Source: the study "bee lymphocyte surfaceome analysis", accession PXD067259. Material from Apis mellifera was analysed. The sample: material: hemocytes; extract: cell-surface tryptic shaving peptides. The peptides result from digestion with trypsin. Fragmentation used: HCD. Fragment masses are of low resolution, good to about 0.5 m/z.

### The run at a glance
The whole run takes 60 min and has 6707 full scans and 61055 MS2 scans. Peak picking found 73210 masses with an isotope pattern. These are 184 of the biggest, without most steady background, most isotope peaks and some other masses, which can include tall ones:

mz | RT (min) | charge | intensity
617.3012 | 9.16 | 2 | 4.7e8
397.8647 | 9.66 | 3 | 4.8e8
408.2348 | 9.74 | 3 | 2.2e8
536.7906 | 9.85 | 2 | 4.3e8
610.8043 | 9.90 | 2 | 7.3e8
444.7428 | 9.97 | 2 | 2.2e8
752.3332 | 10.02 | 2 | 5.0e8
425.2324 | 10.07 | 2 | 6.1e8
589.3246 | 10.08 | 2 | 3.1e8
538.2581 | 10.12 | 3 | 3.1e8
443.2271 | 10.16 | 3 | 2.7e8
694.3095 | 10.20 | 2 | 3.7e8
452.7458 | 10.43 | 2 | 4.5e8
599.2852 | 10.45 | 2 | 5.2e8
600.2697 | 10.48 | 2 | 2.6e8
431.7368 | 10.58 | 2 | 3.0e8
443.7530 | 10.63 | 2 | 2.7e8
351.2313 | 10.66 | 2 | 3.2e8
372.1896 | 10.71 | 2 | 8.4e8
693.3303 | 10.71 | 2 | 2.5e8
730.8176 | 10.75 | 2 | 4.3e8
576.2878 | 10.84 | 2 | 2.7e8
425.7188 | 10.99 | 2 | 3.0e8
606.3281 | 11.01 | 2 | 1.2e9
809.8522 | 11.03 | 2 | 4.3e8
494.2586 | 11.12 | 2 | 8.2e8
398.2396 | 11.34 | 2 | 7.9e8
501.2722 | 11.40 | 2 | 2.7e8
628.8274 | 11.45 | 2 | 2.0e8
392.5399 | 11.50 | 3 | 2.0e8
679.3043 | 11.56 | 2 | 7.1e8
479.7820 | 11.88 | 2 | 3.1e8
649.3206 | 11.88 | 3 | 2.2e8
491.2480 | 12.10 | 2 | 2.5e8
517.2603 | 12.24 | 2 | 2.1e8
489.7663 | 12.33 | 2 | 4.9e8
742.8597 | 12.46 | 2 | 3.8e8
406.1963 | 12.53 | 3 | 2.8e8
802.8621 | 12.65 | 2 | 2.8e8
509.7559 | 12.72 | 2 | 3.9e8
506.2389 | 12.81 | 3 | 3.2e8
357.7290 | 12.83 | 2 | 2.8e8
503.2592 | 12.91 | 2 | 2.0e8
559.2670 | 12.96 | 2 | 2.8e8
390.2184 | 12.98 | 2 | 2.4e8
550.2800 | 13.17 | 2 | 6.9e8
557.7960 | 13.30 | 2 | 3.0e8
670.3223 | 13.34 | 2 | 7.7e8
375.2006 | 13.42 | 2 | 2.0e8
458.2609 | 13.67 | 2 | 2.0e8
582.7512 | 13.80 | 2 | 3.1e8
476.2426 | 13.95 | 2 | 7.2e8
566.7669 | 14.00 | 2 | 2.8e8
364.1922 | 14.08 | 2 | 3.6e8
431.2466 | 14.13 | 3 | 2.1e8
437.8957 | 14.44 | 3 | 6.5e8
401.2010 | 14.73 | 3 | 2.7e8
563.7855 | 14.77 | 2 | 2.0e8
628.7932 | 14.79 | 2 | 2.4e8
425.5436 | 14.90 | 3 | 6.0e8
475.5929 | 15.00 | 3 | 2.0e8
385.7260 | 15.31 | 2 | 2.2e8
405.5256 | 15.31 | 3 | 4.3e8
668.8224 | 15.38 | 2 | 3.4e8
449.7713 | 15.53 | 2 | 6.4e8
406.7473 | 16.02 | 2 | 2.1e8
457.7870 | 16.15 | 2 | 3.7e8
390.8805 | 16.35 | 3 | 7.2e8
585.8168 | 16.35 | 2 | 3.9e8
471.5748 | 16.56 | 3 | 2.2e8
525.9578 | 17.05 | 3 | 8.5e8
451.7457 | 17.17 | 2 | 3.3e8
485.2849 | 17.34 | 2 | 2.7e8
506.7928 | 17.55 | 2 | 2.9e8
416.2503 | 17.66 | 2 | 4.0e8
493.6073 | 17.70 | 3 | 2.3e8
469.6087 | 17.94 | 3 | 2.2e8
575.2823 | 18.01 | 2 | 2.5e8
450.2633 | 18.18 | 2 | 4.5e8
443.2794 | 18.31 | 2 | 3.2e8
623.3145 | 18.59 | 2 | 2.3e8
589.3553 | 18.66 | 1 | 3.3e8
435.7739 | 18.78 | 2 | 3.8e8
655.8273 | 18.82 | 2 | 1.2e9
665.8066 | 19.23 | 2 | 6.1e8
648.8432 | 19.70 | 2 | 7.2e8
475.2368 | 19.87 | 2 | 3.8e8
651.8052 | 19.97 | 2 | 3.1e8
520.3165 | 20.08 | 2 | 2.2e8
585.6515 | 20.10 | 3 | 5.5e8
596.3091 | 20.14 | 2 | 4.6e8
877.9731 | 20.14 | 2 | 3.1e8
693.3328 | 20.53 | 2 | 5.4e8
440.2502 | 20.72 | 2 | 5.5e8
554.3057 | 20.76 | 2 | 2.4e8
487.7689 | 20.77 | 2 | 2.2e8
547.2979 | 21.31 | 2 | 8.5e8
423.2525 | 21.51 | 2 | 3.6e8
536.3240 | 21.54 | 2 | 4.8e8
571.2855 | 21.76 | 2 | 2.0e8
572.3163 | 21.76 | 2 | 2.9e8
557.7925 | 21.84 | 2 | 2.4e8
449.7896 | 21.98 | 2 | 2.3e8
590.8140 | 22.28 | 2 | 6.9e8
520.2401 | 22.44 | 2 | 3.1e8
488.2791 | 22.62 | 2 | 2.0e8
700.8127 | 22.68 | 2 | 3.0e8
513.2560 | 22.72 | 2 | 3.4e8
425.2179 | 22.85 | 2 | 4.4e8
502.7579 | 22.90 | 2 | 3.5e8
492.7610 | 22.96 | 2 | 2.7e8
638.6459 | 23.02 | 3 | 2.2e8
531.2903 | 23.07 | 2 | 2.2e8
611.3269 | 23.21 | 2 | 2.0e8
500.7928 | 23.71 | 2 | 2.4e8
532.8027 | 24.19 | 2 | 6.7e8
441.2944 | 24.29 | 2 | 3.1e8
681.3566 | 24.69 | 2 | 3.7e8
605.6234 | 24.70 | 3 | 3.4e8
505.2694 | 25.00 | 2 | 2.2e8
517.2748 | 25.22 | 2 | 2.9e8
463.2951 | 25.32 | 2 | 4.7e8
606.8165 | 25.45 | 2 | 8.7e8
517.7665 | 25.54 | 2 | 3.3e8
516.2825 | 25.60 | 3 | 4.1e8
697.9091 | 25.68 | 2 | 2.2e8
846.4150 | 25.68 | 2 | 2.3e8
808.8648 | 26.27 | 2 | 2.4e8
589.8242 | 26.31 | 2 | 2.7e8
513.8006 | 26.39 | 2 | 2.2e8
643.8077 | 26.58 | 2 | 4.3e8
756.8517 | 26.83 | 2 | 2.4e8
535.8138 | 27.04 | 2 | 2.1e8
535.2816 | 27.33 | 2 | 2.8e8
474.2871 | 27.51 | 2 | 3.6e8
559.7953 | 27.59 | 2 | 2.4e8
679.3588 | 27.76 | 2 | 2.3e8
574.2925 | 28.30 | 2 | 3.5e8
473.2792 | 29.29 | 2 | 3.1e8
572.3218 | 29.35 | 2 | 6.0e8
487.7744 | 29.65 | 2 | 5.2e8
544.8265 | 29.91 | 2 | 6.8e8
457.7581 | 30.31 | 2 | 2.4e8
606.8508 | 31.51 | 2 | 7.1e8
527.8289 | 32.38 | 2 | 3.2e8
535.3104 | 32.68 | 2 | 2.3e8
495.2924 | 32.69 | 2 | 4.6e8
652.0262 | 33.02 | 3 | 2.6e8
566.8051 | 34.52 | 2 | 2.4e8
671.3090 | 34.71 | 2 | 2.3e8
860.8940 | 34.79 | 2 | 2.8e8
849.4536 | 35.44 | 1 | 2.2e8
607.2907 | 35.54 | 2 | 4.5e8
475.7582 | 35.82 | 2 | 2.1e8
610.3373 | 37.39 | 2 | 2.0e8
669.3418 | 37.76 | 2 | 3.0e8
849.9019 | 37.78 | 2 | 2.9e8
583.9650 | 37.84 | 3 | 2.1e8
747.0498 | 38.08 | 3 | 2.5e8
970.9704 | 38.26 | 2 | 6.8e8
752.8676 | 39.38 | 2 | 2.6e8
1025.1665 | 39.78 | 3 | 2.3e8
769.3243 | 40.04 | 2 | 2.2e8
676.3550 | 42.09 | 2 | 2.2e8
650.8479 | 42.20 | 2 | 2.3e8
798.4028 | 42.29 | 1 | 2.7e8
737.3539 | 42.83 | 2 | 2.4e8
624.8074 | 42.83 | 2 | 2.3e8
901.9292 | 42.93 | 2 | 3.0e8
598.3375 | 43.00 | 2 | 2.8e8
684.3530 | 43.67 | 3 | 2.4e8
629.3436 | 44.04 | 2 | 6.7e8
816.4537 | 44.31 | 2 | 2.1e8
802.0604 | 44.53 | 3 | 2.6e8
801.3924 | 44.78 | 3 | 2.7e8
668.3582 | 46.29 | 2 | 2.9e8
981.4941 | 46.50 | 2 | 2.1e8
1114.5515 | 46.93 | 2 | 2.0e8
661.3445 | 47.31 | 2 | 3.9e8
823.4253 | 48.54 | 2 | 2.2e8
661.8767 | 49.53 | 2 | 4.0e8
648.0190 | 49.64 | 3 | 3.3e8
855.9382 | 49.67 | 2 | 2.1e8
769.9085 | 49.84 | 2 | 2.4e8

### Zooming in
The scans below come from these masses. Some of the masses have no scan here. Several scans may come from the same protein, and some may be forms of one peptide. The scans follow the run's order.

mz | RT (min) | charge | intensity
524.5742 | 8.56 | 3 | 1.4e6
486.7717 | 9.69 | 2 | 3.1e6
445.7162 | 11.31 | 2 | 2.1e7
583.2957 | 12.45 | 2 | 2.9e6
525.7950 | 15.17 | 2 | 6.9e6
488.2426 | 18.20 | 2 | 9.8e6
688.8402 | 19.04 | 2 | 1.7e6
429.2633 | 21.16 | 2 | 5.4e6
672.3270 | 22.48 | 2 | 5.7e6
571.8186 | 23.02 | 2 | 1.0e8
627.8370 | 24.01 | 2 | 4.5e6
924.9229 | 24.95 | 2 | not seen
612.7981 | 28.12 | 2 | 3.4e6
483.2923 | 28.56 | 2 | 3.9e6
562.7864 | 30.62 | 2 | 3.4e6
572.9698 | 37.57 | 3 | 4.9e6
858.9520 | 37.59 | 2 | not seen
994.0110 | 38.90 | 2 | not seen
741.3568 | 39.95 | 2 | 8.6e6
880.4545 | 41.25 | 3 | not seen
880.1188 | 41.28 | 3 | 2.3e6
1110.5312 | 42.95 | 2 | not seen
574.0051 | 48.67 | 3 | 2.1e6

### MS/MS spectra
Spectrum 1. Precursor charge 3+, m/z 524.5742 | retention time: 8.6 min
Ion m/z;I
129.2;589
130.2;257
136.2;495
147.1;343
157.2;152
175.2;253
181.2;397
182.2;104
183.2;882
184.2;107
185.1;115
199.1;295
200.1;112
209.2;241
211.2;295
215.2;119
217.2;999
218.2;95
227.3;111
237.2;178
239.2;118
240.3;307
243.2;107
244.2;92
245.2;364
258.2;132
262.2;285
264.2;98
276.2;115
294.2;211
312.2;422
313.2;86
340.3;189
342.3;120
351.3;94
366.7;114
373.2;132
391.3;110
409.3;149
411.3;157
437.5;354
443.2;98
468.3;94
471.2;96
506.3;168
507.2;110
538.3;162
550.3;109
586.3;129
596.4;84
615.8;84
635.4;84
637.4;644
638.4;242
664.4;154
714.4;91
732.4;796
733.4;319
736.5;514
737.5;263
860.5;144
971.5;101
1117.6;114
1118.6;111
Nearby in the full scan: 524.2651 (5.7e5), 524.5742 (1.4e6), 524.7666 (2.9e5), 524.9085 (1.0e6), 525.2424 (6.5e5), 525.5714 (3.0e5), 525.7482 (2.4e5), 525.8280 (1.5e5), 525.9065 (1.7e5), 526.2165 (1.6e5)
Call: DEPIEQKPEDEDK
ID confidence: 99%
Peak labels: 129.2 = y1-H2O, 147.1 = y1, 217.2 = a2, 245.2 = b2, 262.2 = y2, 342.3 = b3, 366.7 = y6++, 373.2 = y3-H2O or y9+++, 391.3 = y3, 506.3 = y4, 615.8 = y10++, 635.4 = y5, 664.4 = y11++, 732.4 = y6, 733.4 = y6 isotope, 860.5 = y7, 1117.6 = y9

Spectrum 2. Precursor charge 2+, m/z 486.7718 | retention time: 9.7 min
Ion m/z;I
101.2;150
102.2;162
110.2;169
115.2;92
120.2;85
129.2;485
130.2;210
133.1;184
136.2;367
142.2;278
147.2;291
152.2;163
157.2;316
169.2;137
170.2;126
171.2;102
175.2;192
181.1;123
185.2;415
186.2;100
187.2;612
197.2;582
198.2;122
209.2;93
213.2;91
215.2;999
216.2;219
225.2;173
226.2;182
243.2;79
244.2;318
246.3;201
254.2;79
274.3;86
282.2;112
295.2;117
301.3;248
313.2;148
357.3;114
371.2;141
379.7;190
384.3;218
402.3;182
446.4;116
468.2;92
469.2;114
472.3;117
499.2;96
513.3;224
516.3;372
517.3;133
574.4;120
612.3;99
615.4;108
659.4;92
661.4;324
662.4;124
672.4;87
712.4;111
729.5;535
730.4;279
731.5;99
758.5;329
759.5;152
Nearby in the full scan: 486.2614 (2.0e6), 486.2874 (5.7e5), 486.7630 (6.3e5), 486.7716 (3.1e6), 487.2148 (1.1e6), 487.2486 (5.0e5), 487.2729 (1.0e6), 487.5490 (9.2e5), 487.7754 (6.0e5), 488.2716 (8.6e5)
Call: LTPSQAEVK
ID confidence: 99%
Peak labels: 129.2 = y1-H2O, 147.2 = y1, 187.2 = a2, 197.2 = b2-H2O, 215.2 = b2, 246.3 = y2, 357.3 = y3-H2O, 379.7 = y7++, 446.4 = y4, 574.4 = y5, 661.4 = y6, 662.4 = y6 isotope, 758.5 = y7, 759.5 = y7 isotope

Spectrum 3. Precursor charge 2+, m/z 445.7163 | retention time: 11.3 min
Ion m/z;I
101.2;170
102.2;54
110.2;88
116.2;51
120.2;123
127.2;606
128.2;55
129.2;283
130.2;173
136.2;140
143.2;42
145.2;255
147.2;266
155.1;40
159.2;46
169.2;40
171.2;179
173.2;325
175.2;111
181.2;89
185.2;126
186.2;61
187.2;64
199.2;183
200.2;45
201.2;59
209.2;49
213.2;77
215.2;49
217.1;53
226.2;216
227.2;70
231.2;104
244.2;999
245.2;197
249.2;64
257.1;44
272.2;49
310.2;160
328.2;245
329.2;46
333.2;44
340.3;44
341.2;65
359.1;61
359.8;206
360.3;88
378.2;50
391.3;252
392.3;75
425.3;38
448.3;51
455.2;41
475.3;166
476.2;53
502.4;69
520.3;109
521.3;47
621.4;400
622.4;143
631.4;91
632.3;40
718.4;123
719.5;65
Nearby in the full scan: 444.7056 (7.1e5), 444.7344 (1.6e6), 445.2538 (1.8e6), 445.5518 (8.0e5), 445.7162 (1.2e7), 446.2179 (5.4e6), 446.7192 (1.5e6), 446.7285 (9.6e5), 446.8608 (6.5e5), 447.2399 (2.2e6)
Call: GDPTEFPK
ID confidence: 99%
Peak labels: 120.2 = immonium F, 129.2 = y1-H2O, 145.2 = a2, 147.2 = y1, 155.1 = b2-H2O, 173.2 = b2, 226.2 = y2-H2O, 244.2 = y2, 359.8 = y6++, 391.3 = y3, 392.3 = y3 isotope, 502.4 = y4-H2O, 520.3 = y4, 521.3 = y4 isotope, 621.4 = y5, 622.4 = y5 isotope, 718.4 = y6, 719.5 = y6 isotope

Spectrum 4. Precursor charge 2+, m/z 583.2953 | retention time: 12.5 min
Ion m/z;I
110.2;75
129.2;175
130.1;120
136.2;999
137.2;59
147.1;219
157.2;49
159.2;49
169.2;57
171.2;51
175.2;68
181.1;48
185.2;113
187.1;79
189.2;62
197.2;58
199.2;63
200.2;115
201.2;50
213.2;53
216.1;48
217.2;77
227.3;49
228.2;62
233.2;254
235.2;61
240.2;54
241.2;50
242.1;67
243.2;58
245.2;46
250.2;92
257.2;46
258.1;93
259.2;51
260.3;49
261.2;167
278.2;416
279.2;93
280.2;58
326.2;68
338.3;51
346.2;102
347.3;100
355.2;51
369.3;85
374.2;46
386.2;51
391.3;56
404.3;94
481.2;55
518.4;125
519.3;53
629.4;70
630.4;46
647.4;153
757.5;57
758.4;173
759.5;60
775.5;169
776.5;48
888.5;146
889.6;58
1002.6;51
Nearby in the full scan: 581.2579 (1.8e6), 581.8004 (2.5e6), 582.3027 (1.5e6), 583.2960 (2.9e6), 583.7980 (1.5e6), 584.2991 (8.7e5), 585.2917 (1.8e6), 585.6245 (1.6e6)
Call: YNIQENGSIK
ID confidence: 99%
Peak labels: 129.2 = y1-H2O, 147.1 = y1, 242.1 = y2-H2O, 250.2 = a2, 261.2 = b2-NH3, 278.2 = b2, 347.3 = y3, 374.2 = b3-NH3, 386.2 = y4-H2O, 391.3 = b3, 404.3 = y4, 518.4 = y5, 519.3 = b4, 629.4 = y6-H2O, 647.4 = y6, 757.5 = y7-H2O, 758.4 = y7-NH3, 759.5 = y7-NH3 isotope, 775.5 = y7, 776.5 = y7 isotope, 888.5 = y8, 889.6 = y8 isotope

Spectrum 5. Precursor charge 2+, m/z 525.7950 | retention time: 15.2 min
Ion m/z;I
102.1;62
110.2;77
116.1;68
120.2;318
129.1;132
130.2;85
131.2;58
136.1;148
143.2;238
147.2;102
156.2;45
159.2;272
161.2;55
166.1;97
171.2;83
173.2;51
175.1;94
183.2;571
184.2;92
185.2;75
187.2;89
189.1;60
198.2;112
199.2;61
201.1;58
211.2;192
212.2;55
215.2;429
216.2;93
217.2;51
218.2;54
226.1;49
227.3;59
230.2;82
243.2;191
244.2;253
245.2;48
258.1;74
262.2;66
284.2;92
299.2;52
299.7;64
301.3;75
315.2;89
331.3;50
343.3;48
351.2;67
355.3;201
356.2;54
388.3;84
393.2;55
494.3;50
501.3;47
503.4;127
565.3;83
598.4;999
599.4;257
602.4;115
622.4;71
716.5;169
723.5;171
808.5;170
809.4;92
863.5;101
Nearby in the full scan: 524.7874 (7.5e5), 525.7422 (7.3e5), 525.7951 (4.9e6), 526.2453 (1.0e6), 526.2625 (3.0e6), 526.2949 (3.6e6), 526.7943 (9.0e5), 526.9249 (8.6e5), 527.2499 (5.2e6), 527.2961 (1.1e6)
Call: IEPIPGEAPK
ID confidence: 99%
Peak labels: 129.1 = y1-H2O, 147.2 = y1, 215.2 = a2, 227.3 = y2-NH3, 243.2 = b2, 244.2 = y2, 299.7 = y6++, 315.2 = y3, 501.3 = y5, 598.4 = y6, 599.4 = y6 isotope, 808.5 = y8, 809.4 = y8 isotope

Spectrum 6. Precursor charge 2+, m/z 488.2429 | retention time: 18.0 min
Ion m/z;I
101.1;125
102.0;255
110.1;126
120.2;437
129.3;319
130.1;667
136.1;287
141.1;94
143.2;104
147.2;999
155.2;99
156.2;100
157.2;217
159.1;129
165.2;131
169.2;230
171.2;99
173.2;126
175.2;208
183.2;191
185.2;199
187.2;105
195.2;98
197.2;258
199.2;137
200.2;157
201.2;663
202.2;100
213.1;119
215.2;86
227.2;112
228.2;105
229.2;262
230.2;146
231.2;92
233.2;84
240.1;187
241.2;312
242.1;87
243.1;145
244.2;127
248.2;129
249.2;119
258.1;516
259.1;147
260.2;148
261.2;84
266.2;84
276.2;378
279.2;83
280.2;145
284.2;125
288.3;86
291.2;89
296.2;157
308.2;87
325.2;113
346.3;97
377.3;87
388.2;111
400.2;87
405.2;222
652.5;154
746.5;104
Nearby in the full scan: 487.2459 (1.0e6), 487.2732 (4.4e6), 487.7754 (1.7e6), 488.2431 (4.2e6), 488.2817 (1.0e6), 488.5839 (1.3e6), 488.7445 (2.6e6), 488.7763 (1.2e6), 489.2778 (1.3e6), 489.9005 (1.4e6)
Call: no reliable match

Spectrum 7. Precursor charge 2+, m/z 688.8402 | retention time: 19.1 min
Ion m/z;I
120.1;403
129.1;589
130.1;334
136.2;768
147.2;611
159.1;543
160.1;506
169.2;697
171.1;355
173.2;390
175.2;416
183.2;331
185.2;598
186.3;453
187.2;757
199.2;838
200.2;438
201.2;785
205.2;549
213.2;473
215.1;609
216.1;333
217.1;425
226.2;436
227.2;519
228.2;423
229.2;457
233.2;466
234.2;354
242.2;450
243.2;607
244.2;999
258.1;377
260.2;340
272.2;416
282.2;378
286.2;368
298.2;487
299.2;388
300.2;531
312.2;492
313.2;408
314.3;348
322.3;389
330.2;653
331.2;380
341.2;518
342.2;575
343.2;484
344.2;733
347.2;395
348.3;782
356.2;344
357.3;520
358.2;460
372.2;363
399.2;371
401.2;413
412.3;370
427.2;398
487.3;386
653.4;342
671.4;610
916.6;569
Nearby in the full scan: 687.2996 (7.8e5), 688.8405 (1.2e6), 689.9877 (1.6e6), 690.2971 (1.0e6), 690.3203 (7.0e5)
Call: MTDLGSATIENPK
ID confidence: 99%
Peak labels: 147.2 = y1, 205.2 = a2, 233.2 = b2, 244.2 = y2, 348.3 = b3, 487.3 = y4, 916.6 = y9

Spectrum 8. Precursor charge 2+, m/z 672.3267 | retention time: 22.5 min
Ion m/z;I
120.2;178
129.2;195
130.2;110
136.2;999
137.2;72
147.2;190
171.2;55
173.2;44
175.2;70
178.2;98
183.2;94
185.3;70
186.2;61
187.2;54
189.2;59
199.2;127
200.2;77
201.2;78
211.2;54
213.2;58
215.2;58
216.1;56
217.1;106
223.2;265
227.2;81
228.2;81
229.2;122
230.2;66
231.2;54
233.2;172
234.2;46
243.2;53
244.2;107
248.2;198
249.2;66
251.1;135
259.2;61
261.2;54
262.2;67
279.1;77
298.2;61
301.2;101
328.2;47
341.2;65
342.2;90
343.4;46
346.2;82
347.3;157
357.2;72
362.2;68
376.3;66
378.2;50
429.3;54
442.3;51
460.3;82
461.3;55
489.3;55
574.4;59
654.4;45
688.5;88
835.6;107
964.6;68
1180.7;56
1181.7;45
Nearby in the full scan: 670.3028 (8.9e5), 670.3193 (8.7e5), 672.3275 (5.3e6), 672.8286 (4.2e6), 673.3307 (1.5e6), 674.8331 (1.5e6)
Call: YSEEFNNIVTK
ID confidence: 99%
Peak labels: 120.2 = immonium F, 129.2 = y1-H2O, 147.2 = y1, 223.2 = a2, 233.2 = b2-H2O, 248.2 = y2, 251.1 = b2, 347.3 = y3, 362.2 = b3-H2O, 442.3 = y4-H2O, 460.3 = y4, 574.4 = y5, 688.5 = y6, 835.6 = y7, 964.6 = y8

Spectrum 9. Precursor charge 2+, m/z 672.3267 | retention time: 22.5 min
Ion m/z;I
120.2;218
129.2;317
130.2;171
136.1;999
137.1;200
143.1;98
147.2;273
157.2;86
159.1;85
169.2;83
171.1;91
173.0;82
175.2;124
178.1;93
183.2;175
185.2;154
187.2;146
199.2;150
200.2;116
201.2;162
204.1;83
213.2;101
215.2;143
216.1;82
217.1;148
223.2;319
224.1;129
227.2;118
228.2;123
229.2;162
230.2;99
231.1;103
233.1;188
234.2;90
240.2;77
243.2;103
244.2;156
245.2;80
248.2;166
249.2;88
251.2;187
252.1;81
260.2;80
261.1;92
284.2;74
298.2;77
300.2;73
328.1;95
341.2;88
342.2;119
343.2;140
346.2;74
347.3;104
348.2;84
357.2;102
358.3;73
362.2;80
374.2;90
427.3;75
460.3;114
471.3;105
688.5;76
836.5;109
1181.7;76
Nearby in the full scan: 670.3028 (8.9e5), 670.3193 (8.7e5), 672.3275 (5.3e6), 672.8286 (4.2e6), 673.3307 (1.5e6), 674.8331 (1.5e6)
The same precursor as scan 8 and at about the same time. Shared peaks include scan 8's b2, y1, y2, y3, y4 and y6.
Call: YSEEFNNIVTK
ID confidence: 99%
Peak labels: 120.2 = immonium F, 129.2 = y1-H2O, 147.2 = y1, 223.2 = a2, 231.1 = y2-NH3, 233.1 = b2-H2O, 248.2 = y2, 251.2 = b2, 347.3 = y3, 362.2 = b3-H2O, 460.3 = y4, 688.5 = y6

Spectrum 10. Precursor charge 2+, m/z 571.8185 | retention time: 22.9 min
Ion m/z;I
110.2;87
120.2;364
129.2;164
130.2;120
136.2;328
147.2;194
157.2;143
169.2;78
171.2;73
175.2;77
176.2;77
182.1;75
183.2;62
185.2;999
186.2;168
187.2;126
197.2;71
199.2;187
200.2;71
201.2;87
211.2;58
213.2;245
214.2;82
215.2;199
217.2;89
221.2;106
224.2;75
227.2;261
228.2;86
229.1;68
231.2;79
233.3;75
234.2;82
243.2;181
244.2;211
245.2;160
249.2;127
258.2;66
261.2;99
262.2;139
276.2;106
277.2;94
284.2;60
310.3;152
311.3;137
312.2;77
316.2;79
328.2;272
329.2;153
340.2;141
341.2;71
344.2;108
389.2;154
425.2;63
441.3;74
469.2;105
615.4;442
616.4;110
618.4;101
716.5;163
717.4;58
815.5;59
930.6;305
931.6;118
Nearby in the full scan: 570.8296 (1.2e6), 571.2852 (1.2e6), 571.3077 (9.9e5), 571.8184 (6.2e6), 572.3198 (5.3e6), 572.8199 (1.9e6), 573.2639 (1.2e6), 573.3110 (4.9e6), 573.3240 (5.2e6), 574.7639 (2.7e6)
Call: LVDVTPEIEK
ID confidence: 99%
Peak labels: 129.2 = y1-H2O, 147.2 = y1, 185.2 = a2, 213.2 = b2, 258.2 = y2-H2O, 276.2 = y2, 310.3 = b3-H2O, 328.2 = b3, 389.2 = y3, 615.4 = y5, 616.4 = y5 isotope, 716.5 = y6, 717.4 = y6 isotope, 815.5 = y7, 930.6 = y8, 931.6 = y8 isotope

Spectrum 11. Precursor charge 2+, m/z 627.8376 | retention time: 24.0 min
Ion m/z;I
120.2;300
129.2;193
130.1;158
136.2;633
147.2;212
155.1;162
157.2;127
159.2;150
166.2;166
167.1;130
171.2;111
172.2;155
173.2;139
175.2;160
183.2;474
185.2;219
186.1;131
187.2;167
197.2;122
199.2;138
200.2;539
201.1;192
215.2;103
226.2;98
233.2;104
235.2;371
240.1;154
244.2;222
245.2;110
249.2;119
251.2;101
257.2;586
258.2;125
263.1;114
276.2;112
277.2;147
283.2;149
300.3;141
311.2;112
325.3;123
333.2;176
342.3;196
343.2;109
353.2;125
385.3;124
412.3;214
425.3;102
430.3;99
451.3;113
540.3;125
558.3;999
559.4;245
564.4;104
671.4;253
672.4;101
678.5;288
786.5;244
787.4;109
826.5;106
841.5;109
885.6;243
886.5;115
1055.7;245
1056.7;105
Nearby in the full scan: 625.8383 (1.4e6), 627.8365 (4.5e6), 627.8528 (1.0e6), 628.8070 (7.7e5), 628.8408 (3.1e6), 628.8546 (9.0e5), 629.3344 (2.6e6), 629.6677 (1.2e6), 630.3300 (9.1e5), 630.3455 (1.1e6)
Call: AQGLVDLPGAGEK
ID confidence: 99%
Peak labels: 147.2 = y1, 172.2 = a2, 183.2 = b2-NH3, 200.2 = b2, 240.1 = b3-NH3, 257.2 = b3, 276.2 = y2, 333.2 = y3, 342.3 = a4, 353.2 = b4-NH3, 451.3 = b5-H2O, 540.3 = y6-H2O, 558.3 = y6, 559.4 = y6 isotope, 671.4 = y7, 672.4 = y7 isotope, 786.5 = y8, 787.4 = y8 isotope, 885.6 = y9, 886.5 = y9 isotope, 1055.7 = y11, 1056.7 = y11 isotope

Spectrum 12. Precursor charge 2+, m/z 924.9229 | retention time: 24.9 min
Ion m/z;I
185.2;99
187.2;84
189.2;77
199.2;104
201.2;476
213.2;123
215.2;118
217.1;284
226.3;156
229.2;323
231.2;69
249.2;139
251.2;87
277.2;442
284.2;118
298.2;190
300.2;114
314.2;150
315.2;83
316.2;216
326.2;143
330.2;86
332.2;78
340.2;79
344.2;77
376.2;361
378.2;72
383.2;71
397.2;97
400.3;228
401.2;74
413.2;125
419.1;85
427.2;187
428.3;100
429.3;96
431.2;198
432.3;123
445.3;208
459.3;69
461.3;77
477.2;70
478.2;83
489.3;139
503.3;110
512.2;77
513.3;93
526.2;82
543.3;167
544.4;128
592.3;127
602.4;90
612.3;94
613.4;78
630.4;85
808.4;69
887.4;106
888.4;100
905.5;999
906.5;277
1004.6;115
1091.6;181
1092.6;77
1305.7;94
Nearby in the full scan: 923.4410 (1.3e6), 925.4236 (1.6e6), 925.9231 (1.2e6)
Call: DISEVDVSVPSENDESK
ID confidence: 99%
Peak labels: 201.2 = a2, 217.1 = y2-NH3, 229.2 = b2, 298.2 = b3-H2O, 316.2 = b3, 427.2 = b4-H2O, 445.3 = b4, 461.3 = y4-NH3, 478.2 = y4, 544.4 = b5, 592.3 = y5, 808.4 = y7, 887.4 = y8-H2O, 905.5 = y8, 906.5 = y8 isotope, 1004.6 = y9, 1091.6 = y10, 1092.6 = y10 isotope, 1305.7 = y12

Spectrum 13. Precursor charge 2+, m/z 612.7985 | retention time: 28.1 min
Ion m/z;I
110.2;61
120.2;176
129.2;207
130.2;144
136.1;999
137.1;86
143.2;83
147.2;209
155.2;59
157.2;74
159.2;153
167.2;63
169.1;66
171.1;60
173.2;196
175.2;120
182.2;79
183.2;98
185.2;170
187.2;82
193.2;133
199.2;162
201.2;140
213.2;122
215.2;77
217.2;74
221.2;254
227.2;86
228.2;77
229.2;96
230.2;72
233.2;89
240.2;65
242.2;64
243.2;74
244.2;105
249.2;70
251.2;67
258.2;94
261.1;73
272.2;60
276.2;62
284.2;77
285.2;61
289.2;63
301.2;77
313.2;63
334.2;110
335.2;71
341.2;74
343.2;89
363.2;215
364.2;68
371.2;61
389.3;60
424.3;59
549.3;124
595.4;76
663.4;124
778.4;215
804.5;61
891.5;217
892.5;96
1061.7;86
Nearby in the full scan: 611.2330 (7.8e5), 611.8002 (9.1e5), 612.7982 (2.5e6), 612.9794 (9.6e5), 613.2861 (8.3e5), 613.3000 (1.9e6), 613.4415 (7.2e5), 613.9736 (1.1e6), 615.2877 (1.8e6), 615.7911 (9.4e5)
Call: YGIIDNWSEK
ID confidence: 99%
Peak labels: 129.2 = y1-H2O, 147.2 = y1, 159.2 = immonium W, 193.2 = a2, 221.2 = b2, 258.2 = y2-H2O, 276.2 = y2, 334.2 = b3, 363.2 = y3, 364.2 = y3 isotope, 549.3 = y4, 663.4 = y5, 778.4 = y6, 891.5 = y7, 892.5 = y7 isotope, 1061.7 = y9

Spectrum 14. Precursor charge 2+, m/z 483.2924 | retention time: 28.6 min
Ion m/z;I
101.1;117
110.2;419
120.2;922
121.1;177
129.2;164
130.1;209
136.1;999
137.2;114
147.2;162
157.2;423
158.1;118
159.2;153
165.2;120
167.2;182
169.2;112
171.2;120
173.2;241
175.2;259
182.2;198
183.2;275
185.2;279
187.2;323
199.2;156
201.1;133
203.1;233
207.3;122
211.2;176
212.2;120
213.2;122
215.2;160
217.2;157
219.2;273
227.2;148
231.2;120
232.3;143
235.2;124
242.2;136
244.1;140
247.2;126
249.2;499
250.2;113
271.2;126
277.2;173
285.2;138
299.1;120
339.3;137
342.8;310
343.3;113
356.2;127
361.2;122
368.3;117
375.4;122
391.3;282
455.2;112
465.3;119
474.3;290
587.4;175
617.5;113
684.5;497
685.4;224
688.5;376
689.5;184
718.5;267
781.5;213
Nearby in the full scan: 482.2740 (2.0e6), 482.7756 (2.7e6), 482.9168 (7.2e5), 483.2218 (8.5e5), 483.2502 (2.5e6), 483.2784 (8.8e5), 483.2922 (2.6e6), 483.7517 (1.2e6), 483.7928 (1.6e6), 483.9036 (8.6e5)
Call: AIPPLLEGR
ID confidence: 99%
Peak labels: 157.2 = a2 or y1-H2O, 167.2 = b2-H2O, 175.2 = y1, 185.2 = b2, 215.2 = y2-NH3, 232.3 = y2, 342.8 = y6++, 361.2 = y3, 391.3 = y7++, 587.4 = y5, 684.5 = y6, 685.4 = y6 isotope, 781.5 = y7

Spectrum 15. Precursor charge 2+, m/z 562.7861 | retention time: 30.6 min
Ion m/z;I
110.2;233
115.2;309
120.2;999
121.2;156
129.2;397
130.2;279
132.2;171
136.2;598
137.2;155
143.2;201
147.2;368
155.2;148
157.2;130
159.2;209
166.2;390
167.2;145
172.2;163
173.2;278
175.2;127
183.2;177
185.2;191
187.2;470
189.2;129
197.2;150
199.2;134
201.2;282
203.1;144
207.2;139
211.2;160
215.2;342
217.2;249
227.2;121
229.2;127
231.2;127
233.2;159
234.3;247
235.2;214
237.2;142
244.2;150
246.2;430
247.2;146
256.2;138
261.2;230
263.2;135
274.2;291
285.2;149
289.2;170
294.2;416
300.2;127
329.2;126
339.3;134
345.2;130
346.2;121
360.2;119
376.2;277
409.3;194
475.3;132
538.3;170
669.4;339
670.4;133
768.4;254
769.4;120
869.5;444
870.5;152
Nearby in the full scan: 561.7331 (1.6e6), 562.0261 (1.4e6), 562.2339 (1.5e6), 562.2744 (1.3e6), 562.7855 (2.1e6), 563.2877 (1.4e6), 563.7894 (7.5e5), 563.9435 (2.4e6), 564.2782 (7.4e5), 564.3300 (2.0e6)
Call: AAITVMEDFK
ID confidence: 99%
Peak labels: 115.2 = a2, 120.2 = immonium F, 129.2 = y1-H2O, 143.2 = b2, 147.2 = y1, 256.2 = b3, 294.2 = y2, 329.2 = a4, 339.3 = b4-H2O, 409.3 = y3, 538.3 = y4, 669.4 = y5, 670.4 = y5 isotope, 768.4 = y6, 769.4 = y6 isotope, 869.5 = y7, 870.5 = y7 isotope

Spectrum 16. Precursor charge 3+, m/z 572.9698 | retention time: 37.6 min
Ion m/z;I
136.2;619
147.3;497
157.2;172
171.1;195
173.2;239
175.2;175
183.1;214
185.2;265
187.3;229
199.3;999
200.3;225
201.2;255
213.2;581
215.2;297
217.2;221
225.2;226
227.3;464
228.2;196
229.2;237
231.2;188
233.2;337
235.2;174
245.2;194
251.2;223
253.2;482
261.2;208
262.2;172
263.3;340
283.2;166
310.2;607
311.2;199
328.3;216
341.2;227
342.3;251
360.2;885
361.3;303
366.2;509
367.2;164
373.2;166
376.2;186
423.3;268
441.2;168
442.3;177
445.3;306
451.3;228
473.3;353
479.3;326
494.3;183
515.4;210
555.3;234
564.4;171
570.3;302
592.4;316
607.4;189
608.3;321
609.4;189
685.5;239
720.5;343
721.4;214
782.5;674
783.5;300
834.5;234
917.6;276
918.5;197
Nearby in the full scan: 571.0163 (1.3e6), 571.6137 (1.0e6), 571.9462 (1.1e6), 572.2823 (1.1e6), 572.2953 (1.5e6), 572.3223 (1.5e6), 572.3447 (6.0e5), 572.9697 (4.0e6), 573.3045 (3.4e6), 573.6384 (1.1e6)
Call: LLDHLQNTPDFLYK
ID confidence: 99%
Peak labels: 136.2 = immonium Y, 147.3 = y1, 199.3 = a2, 227.3 = b2, 310.2 = y2, 342.3 = b3, 423.3 = y3, 442.3 = y7++, 451.3 = a4, 479.3 = b4, 564.4 = a5, 570.3 = y4, 592.4 = b5, 685.5 = y5, 720.5 = b6, 782.5 = y6, 783.5 = y6 isotope, 834.5 = b7, 917.6 = b8-H2O, 918.5 = b8-H2O isotope

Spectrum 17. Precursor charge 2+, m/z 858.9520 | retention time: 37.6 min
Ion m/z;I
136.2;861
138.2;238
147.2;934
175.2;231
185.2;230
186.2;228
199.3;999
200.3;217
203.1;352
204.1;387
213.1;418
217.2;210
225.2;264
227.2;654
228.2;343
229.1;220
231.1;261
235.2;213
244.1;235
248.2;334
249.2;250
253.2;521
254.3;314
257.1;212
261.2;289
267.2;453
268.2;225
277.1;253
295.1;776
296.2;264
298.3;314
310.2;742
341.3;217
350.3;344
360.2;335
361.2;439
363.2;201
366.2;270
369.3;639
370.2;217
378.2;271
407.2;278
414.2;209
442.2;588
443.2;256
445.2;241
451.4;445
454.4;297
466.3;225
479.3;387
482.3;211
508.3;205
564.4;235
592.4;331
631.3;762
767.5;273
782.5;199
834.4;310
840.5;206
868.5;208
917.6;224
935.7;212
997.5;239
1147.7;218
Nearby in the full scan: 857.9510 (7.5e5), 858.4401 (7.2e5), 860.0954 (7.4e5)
The same neutral mass as scan 16, at another charge and at about the same time. Recurring here: that scan's b2, b4, b5, b7, y1, y2, y6 and y7++.
Call: LLDHLQNTPDFLYK
ID confidence: 99%
Peak labels: 136.2 = immonium Y, 147.2 = y1, 199.3 = a2, 227.2 = b2, 310.2 = y2, 442.2 = y7++, 479.3 = b4, 564.4 = a5, 592.4 = b5, 782.5 = y6, 834.4 = b7, 917.6 = b8-H2O, 997.5 = y8, 1147.7 = b10

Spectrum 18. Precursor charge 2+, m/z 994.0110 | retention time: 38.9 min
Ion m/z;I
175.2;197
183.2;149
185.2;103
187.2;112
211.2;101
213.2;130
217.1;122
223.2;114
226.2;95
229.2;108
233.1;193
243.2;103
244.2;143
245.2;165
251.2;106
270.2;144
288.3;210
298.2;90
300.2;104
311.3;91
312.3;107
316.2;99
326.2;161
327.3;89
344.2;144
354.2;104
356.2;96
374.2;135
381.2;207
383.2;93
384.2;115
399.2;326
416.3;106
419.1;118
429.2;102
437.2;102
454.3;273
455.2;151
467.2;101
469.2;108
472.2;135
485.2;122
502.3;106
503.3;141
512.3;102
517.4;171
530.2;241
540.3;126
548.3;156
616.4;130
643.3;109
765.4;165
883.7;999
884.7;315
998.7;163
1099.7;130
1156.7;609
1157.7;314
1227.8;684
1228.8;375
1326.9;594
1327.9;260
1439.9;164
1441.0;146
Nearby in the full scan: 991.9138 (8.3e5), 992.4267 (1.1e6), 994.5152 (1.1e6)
Call: EGETMIVAGTDGPIVTQIR
ID confidence: 99%
Peak labels: 175.2 = y1, 187.2 = b2, 288.3 = a3 or y2, 298.2 = b3-H2O, 316.2 = b3, 399.2 = b4-H2O, 416.3 = y3, 517.4 = y4, 530.2 = b5-H2O, 548.3 = b5, 616.4 = y5, 643.3 = b6-H2O, 883.7 = y8, 884.7 = y8 isotope, 998.7 = y9, 1099.7 = y10, 1156.7 = y11, 1157.7 = y11 isotope, 1227.8 = y12, 1228.8 = y12 isotope, 1326.9 = y13, 1327.9 = y13 isotope, 1439.9 = y14, 1441.0 = y14 isotope

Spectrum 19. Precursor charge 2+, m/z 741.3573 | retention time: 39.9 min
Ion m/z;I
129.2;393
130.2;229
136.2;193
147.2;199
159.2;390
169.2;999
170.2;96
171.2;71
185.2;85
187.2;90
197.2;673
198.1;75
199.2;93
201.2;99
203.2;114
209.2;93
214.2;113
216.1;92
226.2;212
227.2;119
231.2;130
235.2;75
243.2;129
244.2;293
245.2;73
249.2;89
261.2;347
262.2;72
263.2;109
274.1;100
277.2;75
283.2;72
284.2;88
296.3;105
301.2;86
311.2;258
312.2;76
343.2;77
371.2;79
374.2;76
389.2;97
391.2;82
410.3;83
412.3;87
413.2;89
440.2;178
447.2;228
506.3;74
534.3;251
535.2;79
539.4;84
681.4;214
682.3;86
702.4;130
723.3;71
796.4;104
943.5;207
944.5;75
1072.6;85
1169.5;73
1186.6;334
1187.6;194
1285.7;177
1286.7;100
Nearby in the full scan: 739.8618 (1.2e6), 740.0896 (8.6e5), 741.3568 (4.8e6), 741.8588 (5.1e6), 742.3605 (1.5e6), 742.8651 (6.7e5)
Call: VPVNEFDFSWNK
ID confidence: 99%
Peak labels: 129.2 = y1-H2O, 147.2 = y1, 159.2 = immonium W, 169.2 = a2, 197.2 = b2, 243.2 = y2-H2O, 244.2 = y2-NH3, 261.2 = y2, 296.3 = b3, 410.3 = b4, 447.2 = y3, 534.3 = y4, 535.2 = y4 isotope, 539.4 = b5, 681.4 = y5, 682.3 = y5 isotope, 796.4 = y6, 943.5 = y7, 944.5 = y7 isotope, 1072.6 = y8, 1169.5 = y9-NH3, 1186.6 = y9, 1187.6 = y9 isotope, 1285.7 = y10, 1286.7 = y10 isotope

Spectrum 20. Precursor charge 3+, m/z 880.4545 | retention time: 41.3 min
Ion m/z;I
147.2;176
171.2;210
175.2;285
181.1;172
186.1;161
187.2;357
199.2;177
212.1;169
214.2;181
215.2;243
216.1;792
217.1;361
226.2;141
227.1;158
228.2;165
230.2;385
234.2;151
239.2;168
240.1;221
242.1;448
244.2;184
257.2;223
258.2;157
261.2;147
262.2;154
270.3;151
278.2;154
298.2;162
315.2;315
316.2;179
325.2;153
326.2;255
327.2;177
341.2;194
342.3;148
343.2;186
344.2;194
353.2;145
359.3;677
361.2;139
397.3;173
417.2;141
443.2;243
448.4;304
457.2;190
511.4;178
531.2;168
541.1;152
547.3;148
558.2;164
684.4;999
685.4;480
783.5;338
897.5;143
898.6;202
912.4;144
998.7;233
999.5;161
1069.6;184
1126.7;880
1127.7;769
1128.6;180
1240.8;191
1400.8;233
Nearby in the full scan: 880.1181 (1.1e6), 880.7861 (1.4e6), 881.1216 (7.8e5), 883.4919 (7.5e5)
Call: TNVQDGEAGGITQQIGATNVPIDAIR picked at isotope +1
ID confidence: 99%
Peak labels: 175.2 = y1, 199.2 = b2-NH3, 216.1 = b2, 270.3 = y2-H2O, 298.2 = b3-NH3, 315.2 = b3, 341.2 = y3-H2O, 359.3 = y3, 443.2 = b4, 457.2 = y4-NH3, 558.2 = b5, 684.4 = y6, 685.4 = y6 isotope, 783.5 = y7, 897.5 = y8, 912.4 = b10-NH3 or y18++, 998.7 = y9, 999.5 = y9 isotope, 1069.6 = y10, 1126.7 = y11, 1127.7 = y11 isotope

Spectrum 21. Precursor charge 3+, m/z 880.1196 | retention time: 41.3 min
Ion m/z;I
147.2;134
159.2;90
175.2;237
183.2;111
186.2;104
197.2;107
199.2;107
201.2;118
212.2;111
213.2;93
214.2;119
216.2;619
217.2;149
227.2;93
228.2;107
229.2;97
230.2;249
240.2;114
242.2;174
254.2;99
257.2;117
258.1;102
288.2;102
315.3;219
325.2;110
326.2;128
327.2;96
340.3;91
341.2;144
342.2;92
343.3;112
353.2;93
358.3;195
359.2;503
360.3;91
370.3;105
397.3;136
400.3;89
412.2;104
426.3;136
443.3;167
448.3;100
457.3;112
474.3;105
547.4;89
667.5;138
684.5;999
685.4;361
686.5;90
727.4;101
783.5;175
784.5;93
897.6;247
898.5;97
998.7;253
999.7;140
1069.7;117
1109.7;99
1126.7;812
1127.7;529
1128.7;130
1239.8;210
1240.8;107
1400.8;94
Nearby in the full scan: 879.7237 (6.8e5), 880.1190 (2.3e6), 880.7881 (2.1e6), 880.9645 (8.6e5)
Call: TNVQDGEAGGITQQIGATNVPIDAIR
ID confidence: 99%
Peak labels: 175.2 = y1, 199.2 = b2-NH3, 216.2 = b2, 288.2 = y2, 315.3 = b3, 359.2 = y3, 360.3 = y3 isotope, 426.3 = b4-NH3, 443.3 = b4, 457.3 = y4-NH3, 474.3 = y4, 667.5 = y6-NH3, 684.5 = y6, 685.4 = y6 isotope, 727.4 = b7-NH3, 783.5 = y7, 784.5 = y7 isotope, 897.6 = y8, 898.5 = y8 isotope, 998.7 = y9, 999.7 = y9 isotope, 1069.7 = y10, 1109.7 = y11-NH3, 1126.7 = y11, 1127.7 = y11 isotope, 1239.8 = y12, 1240.8 = y12 isotope

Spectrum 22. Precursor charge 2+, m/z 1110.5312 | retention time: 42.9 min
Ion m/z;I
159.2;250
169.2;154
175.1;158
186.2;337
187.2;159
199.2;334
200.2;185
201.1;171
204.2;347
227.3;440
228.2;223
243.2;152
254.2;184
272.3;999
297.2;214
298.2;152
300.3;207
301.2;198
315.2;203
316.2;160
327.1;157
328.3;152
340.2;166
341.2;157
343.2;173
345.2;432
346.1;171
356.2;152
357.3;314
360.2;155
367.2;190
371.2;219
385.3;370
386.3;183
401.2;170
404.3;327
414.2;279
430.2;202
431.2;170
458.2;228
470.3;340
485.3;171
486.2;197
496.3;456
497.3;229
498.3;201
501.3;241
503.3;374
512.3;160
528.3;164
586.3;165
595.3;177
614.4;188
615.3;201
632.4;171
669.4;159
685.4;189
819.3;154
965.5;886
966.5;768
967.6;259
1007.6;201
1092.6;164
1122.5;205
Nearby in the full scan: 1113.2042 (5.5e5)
Call: TGILLEENDIDDEMEVGTVK
ID confidence: 90%
Peak labels: 159.2 = b2, 254.2 = b3-H2O, 272.3 = b3, 357.3 = a4, 367.2 = b4-H2O, 385.3 = b4, 404.3 = y4, 498.3 = b5, 503.3 = y5, 614.4 = y6-H2O, 632.4 = y6, 1007.6 = y9, 1122.5 = y10

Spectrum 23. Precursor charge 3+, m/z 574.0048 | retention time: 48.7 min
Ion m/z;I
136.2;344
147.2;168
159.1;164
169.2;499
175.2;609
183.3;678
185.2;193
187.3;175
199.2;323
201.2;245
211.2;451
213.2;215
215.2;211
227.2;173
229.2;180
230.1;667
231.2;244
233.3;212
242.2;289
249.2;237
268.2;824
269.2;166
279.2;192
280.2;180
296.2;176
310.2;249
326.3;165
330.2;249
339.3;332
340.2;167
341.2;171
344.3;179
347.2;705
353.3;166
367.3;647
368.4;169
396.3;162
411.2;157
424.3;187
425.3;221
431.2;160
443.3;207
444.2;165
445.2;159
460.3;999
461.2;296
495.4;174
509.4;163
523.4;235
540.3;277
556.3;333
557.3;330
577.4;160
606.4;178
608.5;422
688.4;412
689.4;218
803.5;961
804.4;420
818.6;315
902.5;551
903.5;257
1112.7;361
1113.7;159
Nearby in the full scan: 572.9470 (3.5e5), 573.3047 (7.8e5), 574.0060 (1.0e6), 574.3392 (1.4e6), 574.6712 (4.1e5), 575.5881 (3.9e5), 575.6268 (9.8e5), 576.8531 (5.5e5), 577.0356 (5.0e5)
Call: LKPAVVPLVDDIIGDR
ID confidence: 99%
Peak labels: 175.2 = y1, 242.2 = b2, 330.2 = y3-NH3, 339.3 = b3, 347.2 = y3, 353.3 = b7++, 460.3 = y4, 461.2 = y4 isotope, 509.4 = b5, 556.3 = y5-NH3 or y10++, 606.4 = y11++, 608.5 = b6, 688.4 = y6, 689.4 = y6 isotope, 803.5 = y7, 804.4 = y7 isotope, 818.6 = b8, 902.5 = y8, 903.5 = y8 isotope, 1112.7 = y10, 1113.7 = y10 isotope

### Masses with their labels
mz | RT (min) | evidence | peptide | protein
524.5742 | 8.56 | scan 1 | DEPIEQKPEDEDK | Eukaryotic translation initiation factor 5B (A0A7M7GQQ5)
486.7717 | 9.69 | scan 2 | LTPSQAEVK | Probable tRNA(His) guanylyltransferase (A0A7M7H4R0)
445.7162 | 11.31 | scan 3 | GDPTEFPK | ATP synthase-coupling factor 6, mitochondrial (A0A7M7FZ14)
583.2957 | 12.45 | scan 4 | YNIQENGSIK | ATP-dependent RNA helicase (A0A7M7L326)
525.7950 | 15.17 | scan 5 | IEPIPGEAPK | Eukaryotic translation initiation factor 5B (A0A7M7GQQ5)
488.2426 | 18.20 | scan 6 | unlabelled | -
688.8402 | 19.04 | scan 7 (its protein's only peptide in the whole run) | MTDLGSATIENPK | Glucose-induced degradation protein 8 homolog isoform X1 (A0A7M7GVG1) (rests on one peptide)
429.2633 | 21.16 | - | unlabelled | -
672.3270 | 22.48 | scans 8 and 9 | YSEEFNNIVTK | Valacyclovir hydrolase (A0A7M7LSA5)
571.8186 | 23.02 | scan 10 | LVDVTPEIEK | ATP synthase-coupling factor 6, mitochondrial (A0A7M7FZ14)
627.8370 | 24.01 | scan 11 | AQGLVDLPGAGEK | Eukaryotic translation initiation factor 5B (A0A7M7GQQ5)
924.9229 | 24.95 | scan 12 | DISEVDVSVPSENDESK | Eukaryotic translation initiation factor 5B (A0A7M7GQQ5)
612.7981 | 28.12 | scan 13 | YGIIDNWSEK | Valacyclovir hydrolase (A0A7M7LSA5)
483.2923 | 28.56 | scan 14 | AIPPLLEGR | ATP-dependent RNA helicase (A0A7M7L326)
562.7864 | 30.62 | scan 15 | AAITVMEDFK | Probable tRNA(His) guanylyltransferase (A0A7M7H4R0)
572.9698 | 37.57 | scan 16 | LLDHLQNTPDFLYK | ATP-dependent RNA helicase (A0A7M7L326)
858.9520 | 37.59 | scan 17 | LLDHLQNTPDFLYK | ATP-dependent RNA helicase (A0A7M7L326)
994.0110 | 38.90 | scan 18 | EGETMIVAGTDGPIVTQIR | Eukaryotic translation initiation factor 5B (A0A7M7GQQ5)
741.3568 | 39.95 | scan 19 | VPVNEFDFSWNK | ATP-dependent RNA helicase (A0A7M7L326)
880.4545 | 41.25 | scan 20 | TNVQDGEAGGITQQIGATNVPIDAIR picked at isotope +1 | Eukaryotic translation initiation factor 5B (A0A7M7GQQ5)
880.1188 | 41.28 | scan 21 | TNVQDGEAGGITQQIGATNVPIDAIR | Eukaryotic translation initiation factor 5B (A0A7M7GQQ5)
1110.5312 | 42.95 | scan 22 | TGILLEENDIDDEMEVGTVK | Eukaryotic translation initiation factor 5B (A0A7M7GQQ5)
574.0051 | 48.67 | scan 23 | LKPAVVPLVDDIIGDR | Probable tRNA(His) guanylyltransferase (A0A7M7H4R0)

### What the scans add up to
- Scans 1, 5, 11, 12, 18, 20, 21 and 22: 7 peptides of Eukaryotic translation initiation factor 5B (408556, A0A7M7GQQ5). These scans cover residues 43-55, 79-98, 157-173, 283-295, 484-509, 714-732 and 991-1000 of its 1050 residues.
- Scans 2, 15 and 23: 3 peptides of Probable tRNA(His) guanylyltransferase (LOC410055, A0A7M7H4R0). These scans cover residues 88-97, 201-209 and 255-270 of its 357 residues.
- Scans 3 and 10: 2 peptides of ATP synthase-coupling factor 6, mitochondrial (726120, A0A7M7FZ14). These scans cover residues 52-61 and 78-85 of its 95 residues.
- Scans 4, 14, 16, 17 and 19: 4 peptides of ATP-dependent RNA helicase (LOC413727, A0A7M7L326). These scans cover residues 58-67, 156-164, 259-272 and 493-504 of its 625 residues.
- Scans 8, 9 and 13: 2 peptides of Valacyclovir hydrolase (LOC410993, A0A7M7LSA5). These scans cover residues 179-188 and 278-288 of its 292 residues.